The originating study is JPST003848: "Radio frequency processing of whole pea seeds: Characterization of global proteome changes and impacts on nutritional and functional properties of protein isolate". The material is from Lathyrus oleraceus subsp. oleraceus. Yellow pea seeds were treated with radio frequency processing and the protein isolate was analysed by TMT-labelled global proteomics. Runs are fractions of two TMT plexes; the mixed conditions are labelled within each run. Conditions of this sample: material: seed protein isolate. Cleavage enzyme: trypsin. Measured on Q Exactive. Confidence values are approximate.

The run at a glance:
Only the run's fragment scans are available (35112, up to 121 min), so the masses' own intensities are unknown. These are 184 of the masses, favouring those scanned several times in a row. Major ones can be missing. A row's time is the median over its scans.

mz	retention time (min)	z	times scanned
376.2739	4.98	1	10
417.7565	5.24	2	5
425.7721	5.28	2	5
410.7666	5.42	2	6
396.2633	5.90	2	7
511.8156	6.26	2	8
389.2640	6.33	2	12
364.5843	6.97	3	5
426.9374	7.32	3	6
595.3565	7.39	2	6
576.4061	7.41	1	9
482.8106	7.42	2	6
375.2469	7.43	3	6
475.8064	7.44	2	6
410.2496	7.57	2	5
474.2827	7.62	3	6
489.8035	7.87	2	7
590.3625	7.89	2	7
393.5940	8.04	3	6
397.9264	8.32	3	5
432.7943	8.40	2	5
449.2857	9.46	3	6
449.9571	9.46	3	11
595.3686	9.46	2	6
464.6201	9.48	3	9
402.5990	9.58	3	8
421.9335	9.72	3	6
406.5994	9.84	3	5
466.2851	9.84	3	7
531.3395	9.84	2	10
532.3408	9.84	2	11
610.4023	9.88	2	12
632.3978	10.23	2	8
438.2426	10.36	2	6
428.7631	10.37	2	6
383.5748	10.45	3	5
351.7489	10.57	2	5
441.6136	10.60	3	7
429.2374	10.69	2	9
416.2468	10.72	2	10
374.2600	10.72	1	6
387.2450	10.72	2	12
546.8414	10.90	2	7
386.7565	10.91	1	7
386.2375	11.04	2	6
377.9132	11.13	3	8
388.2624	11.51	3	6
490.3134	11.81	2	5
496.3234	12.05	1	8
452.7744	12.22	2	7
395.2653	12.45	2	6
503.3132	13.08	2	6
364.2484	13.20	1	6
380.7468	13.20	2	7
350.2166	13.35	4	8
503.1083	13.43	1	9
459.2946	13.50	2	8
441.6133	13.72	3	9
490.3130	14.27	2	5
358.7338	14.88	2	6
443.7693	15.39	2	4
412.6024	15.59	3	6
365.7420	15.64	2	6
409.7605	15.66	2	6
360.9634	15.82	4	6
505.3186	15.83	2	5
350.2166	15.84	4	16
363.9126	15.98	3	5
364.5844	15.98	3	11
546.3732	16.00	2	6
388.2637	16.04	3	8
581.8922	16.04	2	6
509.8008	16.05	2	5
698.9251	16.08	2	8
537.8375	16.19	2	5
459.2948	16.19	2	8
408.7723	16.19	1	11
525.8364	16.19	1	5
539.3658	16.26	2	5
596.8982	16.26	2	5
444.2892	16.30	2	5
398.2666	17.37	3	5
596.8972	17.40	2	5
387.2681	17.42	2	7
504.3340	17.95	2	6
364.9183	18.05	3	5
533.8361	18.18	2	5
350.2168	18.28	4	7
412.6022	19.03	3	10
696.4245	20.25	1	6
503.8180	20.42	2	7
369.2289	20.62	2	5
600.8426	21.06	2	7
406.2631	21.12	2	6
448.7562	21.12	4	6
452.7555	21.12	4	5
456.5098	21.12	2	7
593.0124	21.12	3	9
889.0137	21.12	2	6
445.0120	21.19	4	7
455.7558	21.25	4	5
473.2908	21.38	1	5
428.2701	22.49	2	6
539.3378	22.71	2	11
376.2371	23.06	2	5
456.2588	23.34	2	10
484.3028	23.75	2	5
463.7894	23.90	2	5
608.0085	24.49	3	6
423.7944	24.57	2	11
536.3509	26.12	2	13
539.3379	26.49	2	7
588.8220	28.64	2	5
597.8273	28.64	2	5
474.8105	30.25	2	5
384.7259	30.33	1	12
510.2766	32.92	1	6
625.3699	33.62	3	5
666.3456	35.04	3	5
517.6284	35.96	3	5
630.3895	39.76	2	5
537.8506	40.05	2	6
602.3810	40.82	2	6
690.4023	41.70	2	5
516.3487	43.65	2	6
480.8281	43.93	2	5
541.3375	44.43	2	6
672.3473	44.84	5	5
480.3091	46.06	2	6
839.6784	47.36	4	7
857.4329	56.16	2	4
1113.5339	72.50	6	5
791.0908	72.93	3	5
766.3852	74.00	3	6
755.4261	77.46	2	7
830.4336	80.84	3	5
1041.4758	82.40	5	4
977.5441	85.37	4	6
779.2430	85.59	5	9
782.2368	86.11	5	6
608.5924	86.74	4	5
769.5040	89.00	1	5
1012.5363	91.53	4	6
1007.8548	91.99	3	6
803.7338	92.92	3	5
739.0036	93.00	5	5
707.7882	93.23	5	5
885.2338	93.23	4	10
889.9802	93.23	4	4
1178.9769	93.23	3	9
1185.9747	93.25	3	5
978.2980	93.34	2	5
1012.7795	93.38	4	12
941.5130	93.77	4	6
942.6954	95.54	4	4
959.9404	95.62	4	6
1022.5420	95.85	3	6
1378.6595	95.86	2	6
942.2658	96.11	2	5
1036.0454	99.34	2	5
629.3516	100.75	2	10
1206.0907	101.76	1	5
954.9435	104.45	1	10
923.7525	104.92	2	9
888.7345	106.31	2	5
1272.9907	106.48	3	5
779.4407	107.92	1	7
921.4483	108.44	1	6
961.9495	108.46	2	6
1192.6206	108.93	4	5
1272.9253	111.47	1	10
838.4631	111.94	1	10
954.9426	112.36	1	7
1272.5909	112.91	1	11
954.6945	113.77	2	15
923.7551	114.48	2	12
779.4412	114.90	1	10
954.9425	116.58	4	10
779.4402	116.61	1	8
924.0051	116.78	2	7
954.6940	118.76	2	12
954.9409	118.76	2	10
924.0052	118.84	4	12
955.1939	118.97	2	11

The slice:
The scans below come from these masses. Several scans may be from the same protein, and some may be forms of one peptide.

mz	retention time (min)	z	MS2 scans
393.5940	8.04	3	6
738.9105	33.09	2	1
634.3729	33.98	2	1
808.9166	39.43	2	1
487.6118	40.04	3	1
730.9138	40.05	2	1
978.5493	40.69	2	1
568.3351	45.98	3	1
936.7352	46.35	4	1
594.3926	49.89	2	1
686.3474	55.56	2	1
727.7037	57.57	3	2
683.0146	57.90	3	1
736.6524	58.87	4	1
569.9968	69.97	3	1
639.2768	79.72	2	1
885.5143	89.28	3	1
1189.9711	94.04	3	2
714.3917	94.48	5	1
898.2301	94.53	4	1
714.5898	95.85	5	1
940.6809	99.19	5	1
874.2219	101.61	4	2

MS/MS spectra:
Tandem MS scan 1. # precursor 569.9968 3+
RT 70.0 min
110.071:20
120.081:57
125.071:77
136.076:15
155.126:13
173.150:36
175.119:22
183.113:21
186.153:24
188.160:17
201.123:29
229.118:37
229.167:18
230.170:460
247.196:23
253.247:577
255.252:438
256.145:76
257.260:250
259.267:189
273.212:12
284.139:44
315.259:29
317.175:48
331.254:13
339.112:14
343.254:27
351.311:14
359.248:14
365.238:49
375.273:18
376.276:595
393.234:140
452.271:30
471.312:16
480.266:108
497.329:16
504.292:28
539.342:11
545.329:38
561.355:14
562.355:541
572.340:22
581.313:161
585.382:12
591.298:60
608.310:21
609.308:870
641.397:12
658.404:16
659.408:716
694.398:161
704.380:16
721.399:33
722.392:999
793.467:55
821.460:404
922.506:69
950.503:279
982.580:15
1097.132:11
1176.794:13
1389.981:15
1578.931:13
Matched peaks:
y1: 376.276
y2: 562.355
y3: 659.408
b1: 393.234
b2: 480.266
b3: 609.308
b4: 722.392
b5: 821.460
b6: 950.503
y1-NH3: 359.248
y2-NH3: 545.329
y3-H2O: 641.397
b3-H2O: 591.298
b4-H2O: 704.380
a1: 365.238
a2: 452.271
a3: 581.313
a4: 694.398
a5: 793.467
a6: 922.506
VE-CO internal: 201.123
VE internal: 229.118
PW-CO internal: 256.145
PW internal: 284.139
imm(Y): 136.076
tag ion: 230.170
Suggested sequence: [TMT6plex]-YSELVEVPWK[TMT6plex]
Estimated confidence: 99%
Runners-up: -
Source protein: Long chain acyl-CoA synthetase 8 (KIW84_053074, A0A9D4WRR2)

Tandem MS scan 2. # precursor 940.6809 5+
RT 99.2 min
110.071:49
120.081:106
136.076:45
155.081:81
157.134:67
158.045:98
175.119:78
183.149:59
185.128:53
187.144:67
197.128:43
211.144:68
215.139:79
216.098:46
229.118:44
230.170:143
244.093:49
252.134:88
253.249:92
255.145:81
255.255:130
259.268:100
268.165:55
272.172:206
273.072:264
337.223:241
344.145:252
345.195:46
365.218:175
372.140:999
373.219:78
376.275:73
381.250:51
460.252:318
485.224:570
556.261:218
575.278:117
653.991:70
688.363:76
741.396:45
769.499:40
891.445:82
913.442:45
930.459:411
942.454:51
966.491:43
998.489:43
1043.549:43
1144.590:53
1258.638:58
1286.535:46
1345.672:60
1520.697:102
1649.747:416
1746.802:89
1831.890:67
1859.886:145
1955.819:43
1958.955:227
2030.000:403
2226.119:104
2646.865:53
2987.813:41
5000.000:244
Matched peaks: nothing assigned
Suggested sequence: unknown

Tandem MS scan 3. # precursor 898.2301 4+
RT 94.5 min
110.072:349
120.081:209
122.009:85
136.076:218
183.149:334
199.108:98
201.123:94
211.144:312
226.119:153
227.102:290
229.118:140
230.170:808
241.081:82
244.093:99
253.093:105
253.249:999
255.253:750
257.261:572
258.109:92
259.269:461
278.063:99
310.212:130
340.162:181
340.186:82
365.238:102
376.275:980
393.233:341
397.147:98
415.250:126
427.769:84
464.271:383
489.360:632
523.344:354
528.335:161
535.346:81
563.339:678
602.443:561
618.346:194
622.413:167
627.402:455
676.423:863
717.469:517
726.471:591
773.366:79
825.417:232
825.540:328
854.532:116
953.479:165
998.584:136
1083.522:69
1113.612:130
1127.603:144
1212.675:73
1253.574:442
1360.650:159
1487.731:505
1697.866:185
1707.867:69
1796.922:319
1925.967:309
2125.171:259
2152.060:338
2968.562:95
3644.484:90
Matched peaks:
y1: 376.275
y2: 489.360
y3: 602.443
y4: 717.469
y5: 854.532
y5 2+: 427.769
y7: 998.584
y8: 1113.612
y9: 1212.675
b1: 393.233
b2: 464.271
b3: 563.339
b4: 676.423
b5: 825.417
b6: 953.479
b11: 1487.731
b13: 1697.866
b14: 1796.922
b15: 1925.967
b17: 2152.060
a1: 365.238
a3: 535.346
PI-CO internal: 183.149
EP-CO internal: 199.108
VE-CO internal: 201.123
PI internal: 211.144
EP internal: 227.102
VE internal: 229.118
HD internal: 253.093
C[+45.9877]Q internal: 278.063
LVP internal: 310.212
PEI internal: 340.186
DGSH internal: 397.147
imm(H): 110.072
imm(Y): 136.076
tag ion: 230.170
Suggested sequence: [TMT6plex]-YAVIC[Methylthio]QENGLVPIVEPEILVDGSHDILK[TMT6plex] with a sodium ion in place of a proton (+21.982 Da) (unlocalised)
Estimated confidence: 40%
Runners-up: -
Source protein: Fructose-bisphosphate aldolase, cytoplasmic isozyme 2 (P46257), if the peptide is right

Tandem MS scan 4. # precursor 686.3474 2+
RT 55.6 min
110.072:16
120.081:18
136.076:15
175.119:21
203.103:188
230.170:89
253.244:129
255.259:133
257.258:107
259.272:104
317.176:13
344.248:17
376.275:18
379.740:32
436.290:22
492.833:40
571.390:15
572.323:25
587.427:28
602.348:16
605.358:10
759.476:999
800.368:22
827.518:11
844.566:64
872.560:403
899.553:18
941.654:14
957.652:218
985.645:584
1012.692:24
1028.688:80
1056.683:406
Matched peaks:
y1: 175.119
y5: 800.368
b4: 572.323
imm(F): 120.081
imm(Y): 136.076
tag ion: 230.170
Suggested sequence: [TMT6plex]-AVGDWYFER
Estimated confidence: 90%
Runners-up: -
Source protein: Pectin acetylesterase (KIW84_043262, A0A9D4XHF5)

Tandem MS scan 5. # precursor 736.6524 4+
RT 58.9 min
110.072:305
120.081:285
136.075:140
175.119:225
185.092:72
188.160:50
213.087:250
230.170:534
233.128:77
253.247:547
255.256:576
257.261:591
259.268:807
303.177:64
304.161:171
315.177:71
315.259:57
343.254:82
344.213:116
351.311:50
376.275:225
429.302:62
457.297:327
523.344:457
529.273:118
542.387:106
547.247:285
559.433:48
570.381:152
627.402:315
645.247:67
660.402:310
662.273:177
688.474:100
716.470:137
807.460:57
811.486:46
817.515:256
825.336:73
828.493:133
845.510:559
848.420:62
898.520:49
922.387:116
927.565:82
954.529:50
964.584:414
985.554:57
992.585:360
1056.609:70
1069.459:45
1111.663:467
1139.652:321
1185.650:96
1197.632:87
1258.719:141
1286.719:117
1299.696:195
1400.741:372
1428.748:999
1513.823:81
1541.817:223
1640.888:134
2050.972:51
Matched peaks:
y1: 376.275
y2: 523.344
y3: 660.402
y5: 828.493
y6 3+: 315.177
b1: 344.213
b4: 927.565
b5: 1056.609
b6: 1185.650
b8: 1299.696
b9: 1428.748
b10: 1541.817
b11: 1640.888
a9: 1400.741
a10: 1513.823
imm(H): 110.072
imm(F): 120.081
tag ion: 230.170
Suggested sequence: [TMT6plex]-NPK[TMT6plex]EEEGGEIVFGGVDPAHFK[TMT6plex]
Estimated confidence: 99%
Runners-up: -
Source protein: a variant or close relative of Aspartic proteinase (KIW84_040157, A0A9D4X9E6)
Likely co-fragmented peptide: [TMT6plex]-K[TMT6plex]EEFFFPYDNEER [z=3] - y1 175.119, y2 304.161, y4 547.247, y5 662.273, b2 716.470, y6 825.336, b3 845.510, y7 922.387, b4 992.585, y8 1069.459, b5 1139.652, b6 1286.719

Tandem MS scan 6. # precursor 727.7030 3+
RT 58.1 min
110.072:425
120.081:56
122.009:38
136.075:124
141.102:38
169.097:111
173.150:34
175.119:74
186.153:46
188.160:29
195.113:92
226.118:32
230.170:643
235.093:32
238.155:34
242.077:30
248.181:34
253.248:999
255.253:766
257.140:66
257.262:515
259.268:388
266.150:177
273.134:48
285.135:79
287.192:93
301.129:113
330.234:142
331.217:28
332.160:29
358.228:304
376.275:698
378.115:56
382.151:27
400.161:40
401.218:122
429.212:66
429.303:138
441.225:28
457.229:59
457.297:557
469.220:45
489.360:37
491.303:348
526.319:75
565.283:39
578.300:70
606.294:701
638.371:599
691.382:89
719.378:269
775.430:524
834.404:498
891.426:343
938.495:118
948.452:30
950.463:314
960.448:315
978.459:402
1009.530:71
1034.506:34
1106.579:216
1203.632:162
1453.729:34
Matched peaks:
y1: 376.275
y2: 491.303
y3: 638.371
y4: 775.430
y5: 938.495
y6: 1009.530
y7: 1106.579
y8: 1203.632
b1: 287.192
b2: 358.228
b3: 457.297
b4: 606.294
b5: 719.378
b6: 834.404
b7: 891.426
b8: 978.459
b8-H2O: 960.448
a2: 330.234
a3: 429.303
a4: 578.300
a5: 691.382
a8: 950.463
PA-CO internal: 141.102
PA internal: 169.097
PP internal: 195.113
HF-CO internal: 257.140
PPA internal: 266.150
YH-CO internal: 273.134
HF internal: 285.135
YH internal: 301.129
PAY internal: 332.160
C[+45.9877]LD internal: 378.115
HFD internal: 400.161
PPAY internal: 429.212
PAYH internal: 469.220
imm(H): 110.072
imm(F): 120.081
imm(Y): 136.075
tag ion: 230.170
Suggested sequence: [+229.1629]-GAVC[+45.9877]LDGSPPAYHFDK[+229.1629]
Estimated confidence: 90%
Runners-up: -
Source protein: Pectin acetylesterase (KIW84_043262, A0A9D4XHF5)

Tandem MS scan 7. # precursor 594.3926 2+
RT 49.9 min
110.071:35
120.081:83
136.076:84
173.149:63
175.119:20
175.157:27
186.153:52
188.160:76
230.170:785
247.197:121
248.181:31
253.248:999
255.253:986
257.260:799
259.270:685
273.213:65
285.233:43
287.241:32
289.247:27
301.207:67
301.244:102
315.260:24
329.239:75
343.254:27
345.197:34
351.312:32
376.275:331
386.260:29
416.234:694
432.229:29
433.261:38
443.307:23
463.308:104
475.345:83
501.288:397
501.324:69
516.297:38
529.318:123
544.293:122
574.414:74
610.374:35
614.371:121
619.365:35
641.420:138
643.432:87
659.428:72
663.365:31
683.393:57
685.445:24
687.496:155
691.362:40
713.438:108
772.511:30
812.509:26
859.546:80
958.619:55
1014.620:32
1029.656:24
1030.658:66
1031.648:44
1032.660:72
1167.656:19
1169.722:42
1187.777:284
Matched peaks:
y1: 376.275
y2: 475.345
y3: 574.414
y4: 687.496
y6: 859.546
b1: 329.239
b2: 386.260
b3: 501.288
b4: 614.371
b5: 713.438
b6: 812.509
a1: 301.244
a5: 685.445
p: 1187.777
tag ion: 230.170
Suggested sequence: [TMT6plex]-VGDIVVK[TMT6plex]
Estimated confidence: 99%
Runners-up: -
Source protein: Aspartic proteinase (KIW84_040157, A0A9D4X9E6)

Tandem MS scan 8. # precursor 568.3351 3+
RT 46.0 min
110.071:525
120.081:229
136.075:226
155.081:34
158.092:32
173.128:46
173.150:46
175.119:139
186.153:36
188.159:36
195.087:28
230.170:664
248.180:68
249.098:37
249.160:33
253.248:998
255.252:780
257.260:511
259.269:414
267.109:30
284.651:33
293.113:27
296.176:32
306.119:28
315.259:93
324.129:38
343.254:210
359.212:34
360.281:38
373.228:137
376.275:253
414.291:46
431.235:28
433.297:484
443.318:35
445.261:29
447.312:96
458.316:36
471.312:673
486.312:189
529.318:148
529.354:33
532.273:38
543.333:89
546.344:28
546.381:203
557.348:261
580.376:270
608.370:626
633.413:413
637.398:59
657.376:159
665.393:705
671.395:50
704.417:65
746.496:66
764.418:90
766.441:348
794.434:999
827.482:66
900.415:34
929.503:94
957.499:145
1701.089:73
Matched peaks:
y1: 376.275
y2: 433.297
y3: 546.381
y4: 633.413
y5: 746.496
b1: 343.254
b2: 471.312
b3: 608.370
b4: 665.393
b5: 794.434
b6: 957.499
y3-NH3: 529.354
b3-NH3 2+: 296.176
a1: 315.259
a2: 443.318
a3: 580.376
a4: 637.398
a5: 766.441
a6: 929.503
HG internal: 195.087
EY internal: 293.113
HGE-H2O internal: 306.119
HGE internal: 324.129
imm(H): 110.071
imm(Y): 136.075
tag ion: 230.170
Suggested sequence: [TMT6plex]-LQHGEYISLGK[TMT6plex]
Estimated confidence: 99%
Runners-up: -
Source protein: Long chain acyl-CoA synthetase 8 (KIW84_053074, A0A9D4WRR2)

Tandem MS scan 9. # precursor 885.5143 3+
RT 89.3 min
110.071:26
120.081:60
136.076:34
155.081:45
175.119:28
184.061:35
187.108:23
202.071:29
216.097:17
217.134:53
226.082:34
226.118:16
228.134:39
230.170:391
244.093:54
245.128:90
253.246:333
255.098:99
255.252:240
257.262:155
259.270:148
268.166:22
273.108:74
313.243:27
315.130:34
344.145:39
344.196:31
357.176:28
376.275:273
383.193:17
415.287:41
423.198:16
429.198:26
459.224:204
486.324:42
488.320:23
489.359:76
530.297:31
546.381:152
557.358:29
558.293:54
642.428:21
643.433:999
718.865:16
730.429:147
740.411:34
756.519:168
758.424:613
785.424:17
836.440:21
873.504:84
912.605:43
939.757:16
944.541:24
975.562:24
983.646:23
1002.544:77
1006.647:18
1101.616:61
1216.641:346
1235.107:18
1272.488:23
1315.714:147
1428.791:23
Matched peaks:
y1: 376.275
y2: 489.359
y3: 546.381
y4: 643.433
y5: 756.519
y7: 912.605
y8: 983.646
b5: 758.424
b7: 1002.544
b8: 1101.616
b9: 1216.641
b10: 1315.714
b11: 1428.791
b13 2+: 836.440
b5-H2O: 740.411
a5: 730.429
PG internal: 155.081
NE-CO internal: 216.097
PF-CO internal: 217.134
NE-H2O internal: 226.082
LN internal: 228.134
NE internal: 244.093
PF internal: 245.128
LPG internal: 268.166
NEA internal: 315.130
PFV internal: 344.196
AGK[Succinyl] internal: 357.176
GK[Succinyl]P internal: 383.193
PFVD internal: 459.224
PFVDV internal: 558.293
imm(F): 120.081
tag ion: 230.170
Suggested sequence: [TMT6plex]-TAAGK[Succinyl]PFVDVLNEAGVLPGIK[TMT6plex]
Estimated confidence: 90%
Runners-up: -
Source protein: Fructose-bisphosphate aldolase, cytoplasmic isozyme 2 (P46257)

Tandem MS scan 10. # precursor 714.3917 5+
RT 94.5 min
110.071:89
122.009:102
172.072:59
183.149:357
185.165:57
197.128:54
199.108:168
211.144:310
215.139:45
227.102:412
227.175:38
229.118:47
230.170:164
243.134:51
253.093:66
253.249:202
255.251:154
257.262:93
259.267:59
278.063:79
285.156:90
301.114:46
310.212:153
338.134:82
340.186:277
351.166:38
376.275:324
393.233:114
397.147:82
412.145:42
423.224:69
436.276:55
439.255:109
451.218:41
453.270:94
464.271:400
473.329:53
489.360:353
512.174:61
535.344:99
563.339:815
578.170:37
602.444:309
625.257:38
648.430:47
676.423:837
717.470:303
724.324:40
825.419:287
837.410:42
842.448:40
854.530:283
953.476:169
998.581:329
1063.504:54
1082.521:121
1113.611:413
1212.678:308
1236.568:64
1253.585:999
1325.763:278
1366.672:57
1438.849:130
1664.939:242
Matched peaks:
y1: 376.275
y2: 489.360
y3: 602.444
y4: 717.470
y5: 854.530
y7: 998.581
y8: 1113.611
y9: 1212.678
y10: 1325.763
y11: 1438.849
y13: 1664.939
b1: 393.233
b2: 464.271
b3: 563.339
b4: 676.423
b5: 825.419
b6: 953.476
b7: 1082.521
b9: 1253.585
b10: 1366.672
b9-NH3: 1236.568
a2: 436.276
a3: 535.344
a4: 648.430
NG internal: 172.072
PI-CO internal: 183.149
VP internal: 197.128
EP-CO internal: 199.108
PI internal: 211.144
EI-CO internal: 215.139
EP internal: 227.102
IL internal: 227.175
VE internal: 229.118
EI internal: 243.134
HD internal: 253.093
C[+45.9877]Q internal: 278.063
NGL internal: 285.156
ENG internal: 301.114
LVP internal: 310.212
PEI internal: 340.186
DGSH internal: 397.147
PIVE internal: 439.255
PEIL internal: 453.270
imm(H): 110.071
tag ion: 230.170
Suggested sequence: [+229.1629]-YAVIC[+45.9877]QENGLVPIVEPEILVDGSHDILK[+229.1629]
Estimated confidence: 90%
Runners-up: -
Source protein: Fructose-bisphosphate aldolase, cytoplasmic isozyme 2 (P46257)

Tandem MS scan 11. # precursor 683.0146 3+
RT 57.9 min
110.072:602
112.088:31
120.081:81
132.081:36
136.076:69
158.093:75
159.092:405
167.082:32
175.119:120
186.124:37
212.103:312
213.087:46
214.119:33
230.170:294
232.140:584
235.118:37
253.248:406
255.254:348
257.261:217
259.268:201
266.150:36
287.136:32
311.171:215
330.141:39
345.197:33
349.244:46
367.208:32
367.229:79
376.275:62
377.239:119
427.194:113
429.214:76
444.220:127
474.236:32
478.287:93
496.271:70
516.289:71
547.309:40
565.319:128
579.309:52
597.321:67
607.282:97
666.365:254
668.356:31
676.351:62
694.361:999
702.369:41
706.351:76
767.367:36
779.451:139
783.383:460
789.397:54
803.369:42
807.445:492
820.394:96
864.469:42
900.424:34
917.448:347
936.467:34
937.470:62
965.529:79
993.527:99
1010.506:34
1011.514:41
Matched peaks:
y1: 175.119
y2: 232.140
y4: 444.220
y5: 607.282
y6: 706.351
y7: 820.394
y8: 917.448
b1: 377.239
b2: 478.287
b3: 565.319
b4: 694.361
b5: 807.445
b6: 993.527
y1-NH3: 158.093
y3-NH3: 330.141
y4-NH3: 427.194
y7-NH3: 803.369
y8-NH3: 900.424
b3-H2O: 547.309
b4-H2O: 676.351
a1: 349.244
a4: 666.365
a5: 779.451
a6: 965.529
NV-CO internal: 186.124
PN internal: 212.103
PD internal: 213.087
NV internal: 214.119
HP internal: 235.118
PNV internal: 311.171
EIW internal: 429.214
PNVY internal: 474.236
imm(H): 110.072
imm(R-NH3): 112.088
imm(F): 120.081
imm(Y): 136.076
imm(W): 159.092
tag ion: 230.170
Suggested sequence: [TMT6plex]-FTSEIWHPNVYPDGR
Estimated confidence: 99%
Runners-up: -
Source protein: E2 ubiquitin-conjugating enzyme (KIW84_057834, A0A9D4X484)
Likely co-fragmented peptide: [TMT6plex]-HETADINVFSWGVANR [z=3] - b2 496.271, y5 516.289, b3 597.321, b4 668.356, y6 702.369, b5 783.383, y7 789.397, y8 936.467, b7 1010.506

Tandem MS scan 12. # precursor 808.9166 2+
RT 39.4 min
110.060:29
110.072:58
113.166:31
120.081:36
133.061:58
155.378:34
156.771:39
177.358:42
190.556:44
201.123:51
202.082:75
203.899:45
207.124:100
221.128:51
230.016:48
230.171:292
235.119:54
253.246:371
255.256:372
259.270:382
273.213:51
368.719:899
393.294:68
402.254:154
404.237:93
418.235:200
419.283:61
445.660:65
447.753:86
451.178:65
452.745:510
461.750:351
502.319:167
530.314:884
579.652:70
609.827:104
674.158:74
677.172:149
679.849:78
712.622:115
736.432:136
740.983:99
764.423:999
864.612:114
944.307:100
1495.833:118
Matched peaks:
y1: 133.061
b2: 402.254
b3: 530.314
b5: 764.423
b6 2+: 418.235
b7 2+: 461.750
b7-H2O 2+: 452.745
b10-H2O 2+: 609.827
a1: 273.213
a3: 502.319
a5: 736.432
SL internal: 201.123
SN internal: 202.082
PH-CO internal: 207.124
PH internal: 235.119
imm(H): 110.072
imm(F): 120.081
tag ion: 230.171
Suggested sequence: [TMT6plex]-ATQPHASLSNFTN
Estimated confidence: 50%
Runners-up: -
Source protein: allene-oxide cyclase (KIW84_022864, A0A9D4YFX7), if the peptide is right

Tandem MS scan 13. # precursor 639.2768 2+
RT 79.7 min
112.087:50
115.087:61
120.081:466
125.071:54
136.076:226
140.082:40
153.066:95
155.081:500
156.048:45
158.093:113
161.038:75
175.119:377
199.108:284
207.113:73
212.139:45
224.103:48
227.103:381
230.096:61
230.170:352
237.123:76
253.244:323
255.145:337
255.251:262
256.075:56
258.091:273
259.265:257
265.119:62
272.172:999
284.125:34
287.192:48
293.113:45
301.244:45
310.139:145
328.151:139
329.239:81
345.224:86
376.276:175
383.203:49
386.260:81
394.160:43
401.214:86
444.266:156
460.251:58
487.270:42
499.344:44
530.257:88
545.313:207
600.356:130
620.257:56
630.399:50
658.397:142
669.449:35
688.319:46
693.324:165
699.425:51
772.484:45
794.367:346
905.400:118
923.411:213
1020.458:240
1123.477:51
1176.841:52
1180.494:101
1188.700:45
Matched peaks: nothing assigned
Suggested sequence: unassigned

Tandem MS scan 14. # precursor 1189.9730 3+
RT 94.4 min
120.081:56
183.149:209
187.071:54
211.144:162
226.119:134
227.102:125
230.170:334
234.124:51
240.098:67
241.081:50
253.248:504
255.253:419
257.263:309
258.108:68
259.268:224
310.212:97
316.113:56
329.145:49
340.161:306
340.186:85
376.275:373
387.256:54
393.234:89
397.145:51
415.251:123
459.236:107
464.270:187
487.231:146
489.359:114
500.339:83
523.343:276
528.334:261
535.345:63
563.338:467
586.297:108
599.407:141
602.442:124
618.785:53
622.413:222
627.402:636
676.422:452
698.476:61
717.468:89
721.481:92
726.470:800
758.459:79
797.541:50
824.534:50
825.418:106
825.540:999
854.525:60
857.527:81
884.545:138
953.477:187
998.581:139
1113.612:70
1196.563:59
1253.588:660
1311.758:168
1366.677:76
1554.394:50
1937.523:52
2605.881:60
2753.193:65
Same neutral mass as scan 10, at another charge and at about the same time. Shared peaks include scan 10's b10, y1, y2, y3, y4, y5, y7 and y8.
Matched peaks:
y1: 376.275
y2: 489.359
y3: 602.442
y4: 717.468
y5: 854.525
y7: 998.581
y8: 1113.612
b1: 393.234
b2: 464.270
b3: 563.338
b4: 676.422
b5: 825.418
b6: 953.477
b8: 1196.563
b9: 1253.588
b10: 1366.677
a3: 535.345
LVP internal: 310.212
PEI internal: 340.186
DGSH internal: 397.145
tag ion: 230.170
Suggested sequence: [+229.1629]-YAVIC[+45.9877]QENGLVPIVEPEILVDGSHDILK[+229.1629]
Estimated confidence: 90%
Runners-up: -
Source protein: Fructose-bisphosphate aldolase, cytoplasmic isozyme 2 (P46257)

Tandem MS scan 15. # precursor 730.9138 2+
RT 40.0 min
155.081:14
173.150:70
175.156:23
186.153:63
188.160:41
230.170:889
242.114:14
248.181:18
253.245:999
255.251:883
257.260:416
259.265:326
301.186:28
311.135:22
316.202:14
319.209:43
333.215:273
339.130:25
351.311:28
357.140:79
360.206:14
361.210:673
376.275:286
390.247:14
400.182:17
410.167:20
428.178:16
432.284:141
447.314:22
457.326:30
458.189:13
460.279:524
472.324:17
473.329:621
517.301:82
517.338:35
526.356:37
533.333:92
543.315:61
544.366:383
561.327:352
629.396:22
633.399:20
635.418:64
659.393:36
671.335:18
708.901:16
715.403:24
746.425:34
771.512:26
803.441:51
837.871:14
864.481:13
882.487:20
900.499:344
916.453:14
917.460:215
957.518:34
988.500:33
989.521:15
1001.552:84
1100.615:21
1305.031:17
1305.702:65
Matched peaks:
y1: 376.275
y2: 473.329
y3: 544.366
y4: 659.393
y5: 746.425
y6: 803.441
y7: 900.499
y8: 1001.552
y9: 1100.615
b1: 361.210
b2: 460.279
b3: 561.327
b5: 715.403
b7: 917.460
b8: 988.500
y3-H2O: 526.356
y7-H2O: 882.487
b3-H2O: 543.315
a1: 333.215
a2: 432.284
a3: 533.333
PG internal: 155.081
PGS internal: 242.114
PGSD internal: 357.140
PGSDA internal: 428.178
tag ion: 230.170
Suggested sequence: [TMT6plex]-MVTPGSDAPK[TMT6plex]
Estimated confidence: 99%
Runners-up: -
Source protein: Fructose-bisphosphate aldolase, cytoplasmic isozyme 2 (P46257)

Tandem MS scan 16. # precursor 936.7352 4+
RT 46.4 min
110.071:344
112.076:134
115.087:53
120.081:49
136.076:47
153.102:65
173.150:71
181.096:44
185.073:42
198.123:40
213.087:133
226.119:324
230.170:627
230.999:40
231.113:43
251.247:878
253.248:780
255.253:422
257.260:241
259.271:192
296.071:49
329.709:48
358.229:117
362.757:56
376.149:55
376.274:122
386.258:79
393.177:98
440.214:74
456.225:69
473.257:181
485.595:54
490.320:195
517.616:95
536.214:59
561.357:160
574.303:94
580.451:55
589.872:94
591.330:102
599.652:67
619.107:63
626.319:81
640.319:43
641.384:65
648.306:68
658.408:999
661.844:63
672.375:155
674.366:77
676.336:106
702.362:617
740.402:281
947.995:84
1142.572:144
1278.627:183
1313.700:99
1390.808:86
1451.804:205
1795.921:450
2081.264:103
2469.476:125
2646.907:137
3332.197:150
Matched peaks: nothing assigned
Suggested sequence: not identified

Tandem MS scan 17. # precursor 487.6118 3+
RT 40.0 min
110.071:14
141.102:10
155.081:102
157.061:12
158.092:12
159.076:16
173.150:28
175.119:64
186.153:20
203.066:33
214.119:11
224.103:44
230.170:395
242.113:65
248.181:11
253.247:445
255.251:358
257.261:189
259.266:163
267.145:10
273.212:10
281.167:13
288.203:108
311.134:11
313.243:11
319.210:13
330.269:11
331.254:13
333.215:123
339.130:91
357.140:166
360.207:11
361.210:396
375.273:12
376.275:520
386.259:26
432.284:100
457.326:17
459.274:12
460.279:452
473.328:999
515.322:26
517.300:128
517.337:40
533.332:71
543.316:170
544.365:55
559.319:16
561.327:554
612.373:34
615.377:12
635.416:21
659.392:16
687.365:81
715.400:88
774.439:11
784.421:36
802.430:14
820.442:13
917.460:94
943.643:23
The same neutral mass as scan 15, at another charge and at about the same time. Recurring here: scan 15's b2, b3, b5, b7, y1, y2, y3 and y4.
Matched peaks:
y1: 376.275
y2: 473.328
y3: 544.365
y4: 659.392
b1: 361.210
b2: 460.279
b3: 561.327
b5: 715.400
b6: 802.430
b7: 917.460
b3-H2O: 543.316
b6-H2O: 784.421
a1: 333.215
a2: 432.284
a3: 533.332
a6: 774.439
PG internal: 155.081
SD internal: 203.066
PGS-H2O internal: 224.103
PGS internal: 242.113
PGSD internal: 357.140
tag ion: 230.170
Suggested sequence: [TMT6plex]-MVTPGSDAPK[TMT6plex]
Estimated confidence: 99%
Runners-up: -
Source protein: Fructose-bisphosphate aldolase, cytoplasmic isozyme 2 (P46257)

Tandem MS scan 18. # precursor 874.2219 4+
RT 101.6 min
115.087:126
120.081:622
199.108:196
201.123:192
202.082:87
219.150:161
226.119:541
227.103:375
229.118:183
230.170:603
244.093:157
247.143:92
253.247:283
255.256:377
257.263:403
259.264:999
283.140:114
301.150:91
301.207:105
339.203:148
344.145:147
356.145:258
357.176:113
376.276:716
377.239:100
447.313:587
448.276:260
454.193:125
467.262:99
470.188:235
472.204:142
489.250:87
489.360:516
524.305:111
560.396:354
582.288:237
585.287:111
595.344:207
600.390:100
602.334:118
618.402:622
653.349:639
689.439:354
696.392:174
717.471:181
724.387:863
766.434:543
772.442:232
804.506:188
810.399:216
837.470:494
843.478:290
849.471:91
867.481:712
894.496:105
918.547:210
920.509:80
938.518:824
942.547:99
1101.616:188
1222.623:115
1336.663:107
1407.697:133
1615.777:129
Matched peaks: nothing assigned
Suggested sequence: unidentified

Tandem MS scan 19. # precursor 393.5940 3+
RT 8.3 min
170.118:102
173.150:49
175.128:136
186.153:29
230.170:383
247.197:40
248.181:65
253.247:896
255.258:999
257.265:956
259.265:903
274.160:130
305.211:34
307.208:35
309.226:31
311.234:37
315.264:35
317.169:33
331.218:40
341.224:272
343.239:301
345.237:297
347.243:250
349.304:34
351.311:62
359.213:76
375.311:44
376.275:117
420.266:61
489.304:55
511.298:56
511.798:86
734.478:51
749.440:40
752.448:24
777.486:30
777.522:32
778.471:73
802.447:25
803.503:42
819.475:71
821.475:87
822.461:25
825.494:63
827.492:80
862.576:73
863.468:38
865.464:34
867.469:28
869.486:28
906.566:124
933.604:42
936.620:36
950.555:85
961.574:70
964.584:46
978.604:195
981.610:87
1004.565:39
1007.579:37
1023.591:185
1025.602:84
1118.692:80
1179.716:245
Matched peaks: nothing assigned
Suggested sequence: unassigned

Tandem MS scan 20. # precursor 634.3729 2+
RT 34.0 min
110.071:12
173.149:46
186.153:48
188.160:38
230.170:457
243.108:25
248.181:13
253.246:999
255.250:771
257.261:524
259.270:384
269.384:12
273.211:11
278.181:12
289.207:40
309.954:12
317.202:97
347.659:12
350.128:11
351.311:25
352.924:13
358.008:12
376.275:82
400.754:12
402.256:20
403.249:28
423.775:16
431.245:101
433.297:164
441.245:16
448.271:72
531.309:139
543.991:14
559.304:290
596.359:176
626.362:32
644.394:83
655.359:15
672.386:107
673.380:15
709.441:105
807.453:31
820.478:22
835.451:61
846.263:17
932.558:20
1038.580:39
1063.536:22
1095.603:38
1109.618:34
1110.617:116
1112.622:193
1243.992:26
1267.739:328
Matched peaks:
y1: 376.275
y2: 433.297
y3: 596.359
y4: 709.441
b1: 317.202
b2: 431.245
b3: 559.304
b4: 672.386
b5: 835.451
y5-NH3: 820.478
b4-NH3: 655.359
a1: 289.207
a2: 403.249
a3: 531.309
a4: 644.394
a5: 807.453
p: 1267.739
tag ion: 230.170
Suggested sequence: [TMT6plex]-SNQLYGK[TMT6plex]
Estimated confidence: 99%
Runners-up: -
Source protein: Fe2OG dioxygenase domain-containing protein (KIW84_072556, A0A9D4VLA9)

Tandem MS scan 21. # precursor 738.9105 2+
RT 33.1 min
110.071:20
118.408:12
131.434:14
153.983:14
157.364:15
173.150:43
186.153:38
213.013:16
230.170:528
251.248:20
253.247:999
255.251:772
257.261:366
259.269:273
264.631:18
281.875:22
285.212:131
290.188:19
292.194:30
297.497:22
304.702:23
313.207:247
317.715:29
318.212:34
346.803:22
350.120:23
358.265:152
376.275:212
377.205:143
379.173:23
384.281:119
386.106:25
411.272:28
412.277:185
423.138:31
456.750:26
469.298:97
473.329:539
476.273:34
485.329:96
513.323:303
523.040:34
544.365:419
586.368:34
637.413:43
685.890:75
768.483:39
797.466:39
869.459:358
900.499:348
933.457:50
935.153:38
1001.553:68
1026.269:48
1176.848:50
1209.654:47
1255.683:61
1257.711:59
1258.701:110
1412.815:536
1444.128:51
Relative to scan 17, this peptide measures about 15.99 Da heavier. The peaks in common include scan 17's y1, y2 and y3. Shifted by that mass: that scan's b1 to 377.205, b2 to 476.273, b7 to 933.457.
Matched peaks:
y1: 376.275
y2: 473.329
y3: 544.365
y7: 900.499
y8: 1001.553
b1: 377.205
b2: 476.273
b7: 933.457
y1-H2O: 358.265
b2-CH4SO: 412.277
b3-CH4SO: 513.323
b7-CH4SO: 869.459
tag ion: 230.170
Suggested sequence: [TMT6plex]-M[Oxidation]VTPGSDAPK[TMT6plex]
Estimated confidence: 99%
Runners-up: -
Source protein: Fructose-bisphosphate aldolase, cytoplasmic isozyme 2 (P46257)

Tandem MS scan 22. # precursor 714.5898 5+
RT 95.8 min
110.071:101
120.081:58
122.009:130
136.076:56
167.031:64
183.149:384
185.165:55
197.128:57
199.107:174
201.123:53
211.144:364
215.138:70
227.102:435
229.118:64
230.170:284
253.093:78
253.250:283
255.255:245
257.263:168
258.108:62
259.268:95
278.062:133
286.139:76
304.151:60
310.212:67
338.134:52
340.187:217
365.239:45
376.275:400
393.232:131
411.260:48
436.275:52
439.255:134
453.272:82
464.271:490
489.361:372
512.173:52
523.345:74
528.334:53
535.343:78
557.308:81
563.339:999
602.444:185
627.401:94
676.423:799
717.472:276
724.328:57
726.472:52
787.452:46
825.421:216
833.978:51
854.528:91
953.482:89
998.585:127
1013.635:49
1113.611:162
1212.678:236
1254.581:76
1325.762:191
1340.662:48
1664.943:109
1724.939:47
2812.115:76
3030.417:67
Relative to scan 10, the neutral mass is about 0.99 Da heavier. Shared peaks include that scan's y3, y4, y5, y7, y8, y9, y10 and y13. Moved by the same mass: that scan's b9 to 1254.581.
Matched peaks:
y1: 376.275
y2: 489.361
y3: 602.444
y4: 717.472
y5: 854.528
y7: 998.585
y8: 1113.611
y8 2+: 557.308
y9: 1212.678
y10: 1325.762
y13: 1664.943
b1: 393.232
b2: 464.271
b3: 563.339
b4: 676.423
b5: 825.421
b6: 953.482
b9: 1254.581
a1: 365.239
a2: 436.275
a3: 535.343
PI-CO internal: 183.149
VP internal: 197.128
EP-CO internal: 199.107
VE-CO internal: 201.123
PI internal: 211.144
EP internal: 227.102
VE internal: 229.118
HD internal: 253.093
QE internal: 258.108
C[+45.9877]Q internal: 278.062
N[+0.9840]GL internal: 286.139
LVP internal: 310.212
PEI internal: 340.187
PIVE internal: 439.255
PEIL internal: 453.272
imm(H): 110.071
imm(Y): 136.076
tag ion: 230.170
Suggested sequence: [+229.1629]-YAVIC[+45.9877]QEN[+0.9840]GLVPIVEPEILVDGSHDILK[+229.1629]
Estimated confidence: 85%
Runners-up: -
Source protein: Fructose-bisphosphate aldolase, cytoplasmic isozyme 2 (P46257)

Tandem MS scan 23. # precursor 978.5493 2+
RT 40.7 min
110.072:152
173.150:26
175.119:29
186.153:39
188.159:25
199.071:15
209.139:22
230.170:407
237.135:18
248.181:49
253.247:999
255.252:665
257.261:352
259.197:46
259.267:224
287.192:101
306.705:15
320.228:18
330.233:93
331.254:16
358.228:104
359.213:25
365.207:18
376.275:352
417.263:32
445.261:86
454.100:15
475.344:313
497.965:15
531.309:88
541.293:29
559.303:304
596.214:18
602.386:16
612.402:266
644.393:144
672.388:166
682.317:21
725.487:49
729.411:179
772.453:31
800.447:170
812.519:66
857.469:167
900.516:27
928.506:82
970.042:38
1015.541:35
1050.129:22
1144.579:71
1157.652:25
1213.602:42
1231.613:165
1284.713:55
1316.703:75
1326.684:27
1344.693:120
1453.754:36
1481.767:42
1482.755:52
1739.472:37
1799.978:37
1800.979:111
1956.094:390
Matched peaks:
y1: 376.275
y2: 475.344
y3: 612.402
y4: 725.487
y5: 812.519
y11: 1284.713
b1: 287.192
b2: 358.228
b3: 445.261
b4: 559.303
b5: 672.388
b6: 729.411
b7: 800.447
b8: 857.469
b9: 928.506
b10: 1015.541
b11: 1144.579
b12: 1231.613
b13: 1344.693
b14: 1481.767
b4-H2O: 541.293
b12-H2O: 1213.602
b13-H2O: 1326.684
a1: 259.197
a2: 330.233
a3: 417.263
a4: 531.309
a5: 644.393
a7: 772.453
a9: 900.516
a13: 1316.703
a14: 1453.754
p-NH3 2+: 970.042
p: 1956.094
HV-CO internal: 209.139
HV internal: 237.135
imm(H): 110.072
tag ion: 230.170
Suggested sequence: [TMT6plex]-GASNLGAGASESLHVK[TMT6plex]
Estimated confidence: 99%
Runners-up: -
Source protein: Fructose-bisphosphate aldolase, cytoplasmic isozyme 2 (P46257)

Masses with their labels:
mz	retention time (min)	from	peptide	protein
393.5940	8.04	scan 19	unknown	-
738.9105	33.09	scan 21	[TMT6plex]-M[Oxidation]VTPGSDAPK[TMT6plex]	Fructose-bisphosphate aldolase, cytoplasmic isozyme 2 (P46257)
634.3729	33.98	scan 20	[TMT6plex]-SNQLYGK[TMT6plex]	Fe2OG dioxygenase domain-containing protein (A0A9D4VLA9)
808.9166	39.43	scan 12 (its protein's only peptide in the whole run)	[TMT6plex]-ATQPHASLSNFTN (only a guess)	allene-oxide cyclase (A0A9D4YFX7), if the peptide is right (rests on one peptide)
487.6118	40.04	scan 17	[TMT6plex]-MVTPGSDAPK[TMT6plex]	Fructose-bisphosphate aldolase, cytoplasmic isozyme 2 (P46257)
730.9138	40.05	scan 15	[TMT6plex]-MVTPGSDAPK[TMT6plex]	Fructose-bisphosphate aldolase, cytoplasmic isozyme 2 (P46257)
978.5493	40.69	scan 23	[TMT6plex]-GASNLGAGASESLHVK[TMT6plex]	Fructose-bisphosphate aldolase, cytoplasmic isozyme 2 (P46257)
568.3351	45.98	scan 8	[TMT6plex]-LQHGEYISLGK[TMT6plex]	Long chain acyl-CoA synthetase 8 (A0A9D4WRR2)
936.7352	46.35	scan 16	unknown	-
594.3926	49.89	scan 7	[TMT6plex]-VGDIVVK[TMT6plex]	Aspartic proteinase (A0A9D4X9E6)
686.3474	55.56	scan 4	[TMT6plex]-AVGDWYFER	Pectin acetylesterase (A0A9D4XHF5)
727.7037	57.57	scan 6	[+229.1629]-GAVC[+45.9877]LDGSPPAYHFDK[+229.1629]	Pectin acetylesterase (A0A9D4XHF5)
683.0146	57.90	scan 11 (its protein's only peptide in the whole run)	[TMT6plex]-FTSEIWHPNVYPDGR	E2 ubiquitin-conjugating enzyme (A0A9D4X484) (rests on one peptide)
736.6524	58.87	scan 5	[TMT6plex]-NPK[TMT6plex]EEEGGEIVFGGVDPAHFK[TMT6plex]	a variant or close relative of Aspartic proteinase (A0A9D4X9E6)
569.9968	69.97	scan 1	[TMT6plex]-YSELVEVPWK[TMT6plex]	Long chain acyl-CoA synthetase 8 (A0A9D4WRR2)
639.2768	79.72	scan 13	unknown	-
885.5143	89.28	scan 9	[TMT6plex]-TAAGK[Succinyl]PFVDVLNEAGVLPGIK[TMT6plex]	Fructose-bisphosphate aldolase, cytoplasmic isozyme 2 (P46257)
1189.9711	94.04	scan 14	[+229.1629]-YAVIC[+45.9877]QENGLVPIVEPEILVDGSHDILK[+229.1629]	Fructose-bisphosphate aldolase, cytoplasmic isozyme 2 (P46257)
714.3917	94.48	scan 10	[+229.1629]-YAVIC[+45.9877]QENGLVPIVEPEILVDGSHDILK[+229.1629]	Fructose-bisphosphate aldolase, cytoplasmic isozyme 2 (P46257)
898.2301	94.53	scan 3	[TMT6plex]-YAVIC[Methylthio]QENGLVPIVEPEILVDGSHDILK[TMT6plex] with a sodium ion in place of a proton (+21.982 Da); the site is not settled (only a guess)	Fructose-bisphosphate aldolase, cytoplasmic isozyme 2 (P46257), if the peptide is right
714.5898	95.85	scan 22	[+229.1629]-YAVIC[+45.9877]QEN[+0.9840]GLVPIVEPEILVDGSHDILK[+229.1629]	Fructose-bisphosphate aldolase, cytoplasmic isozyme 2 (P46257)
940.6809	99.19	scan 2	unknown	-
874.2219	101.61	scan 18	unknown	-

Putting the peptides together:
- Scans 1 and 8: 2 peptides of Long chain acyl-CoA synthetase 8 (KIW84_053074, A0A9D4WRR2). These scans cover residues 76-85 and 593-603 of its 726 residues.
- Scans 4 and 6: 2 peptides of Pectin acetylesterase (KIW84_043262, A0A9D4XHF5). These scans cover residues 40-55 and 363-371 of its 393 residues.
- Scans 5 and 7: 2 peptides of Aspartic proteinase (KIW84_040157, A0A9D4X9E6) or of its close relatives.
- Scans 9, 10, 14, 15, 17, 21, 22 and 23: 4 peptides of Fructose-bisphosphate aldolase, cytoplasmic isozyme 2 (P46257). These scans cover residues 84-104, 170-197, 229-238 and 340-355 of its 359 residues. Scan 3 may belong here too.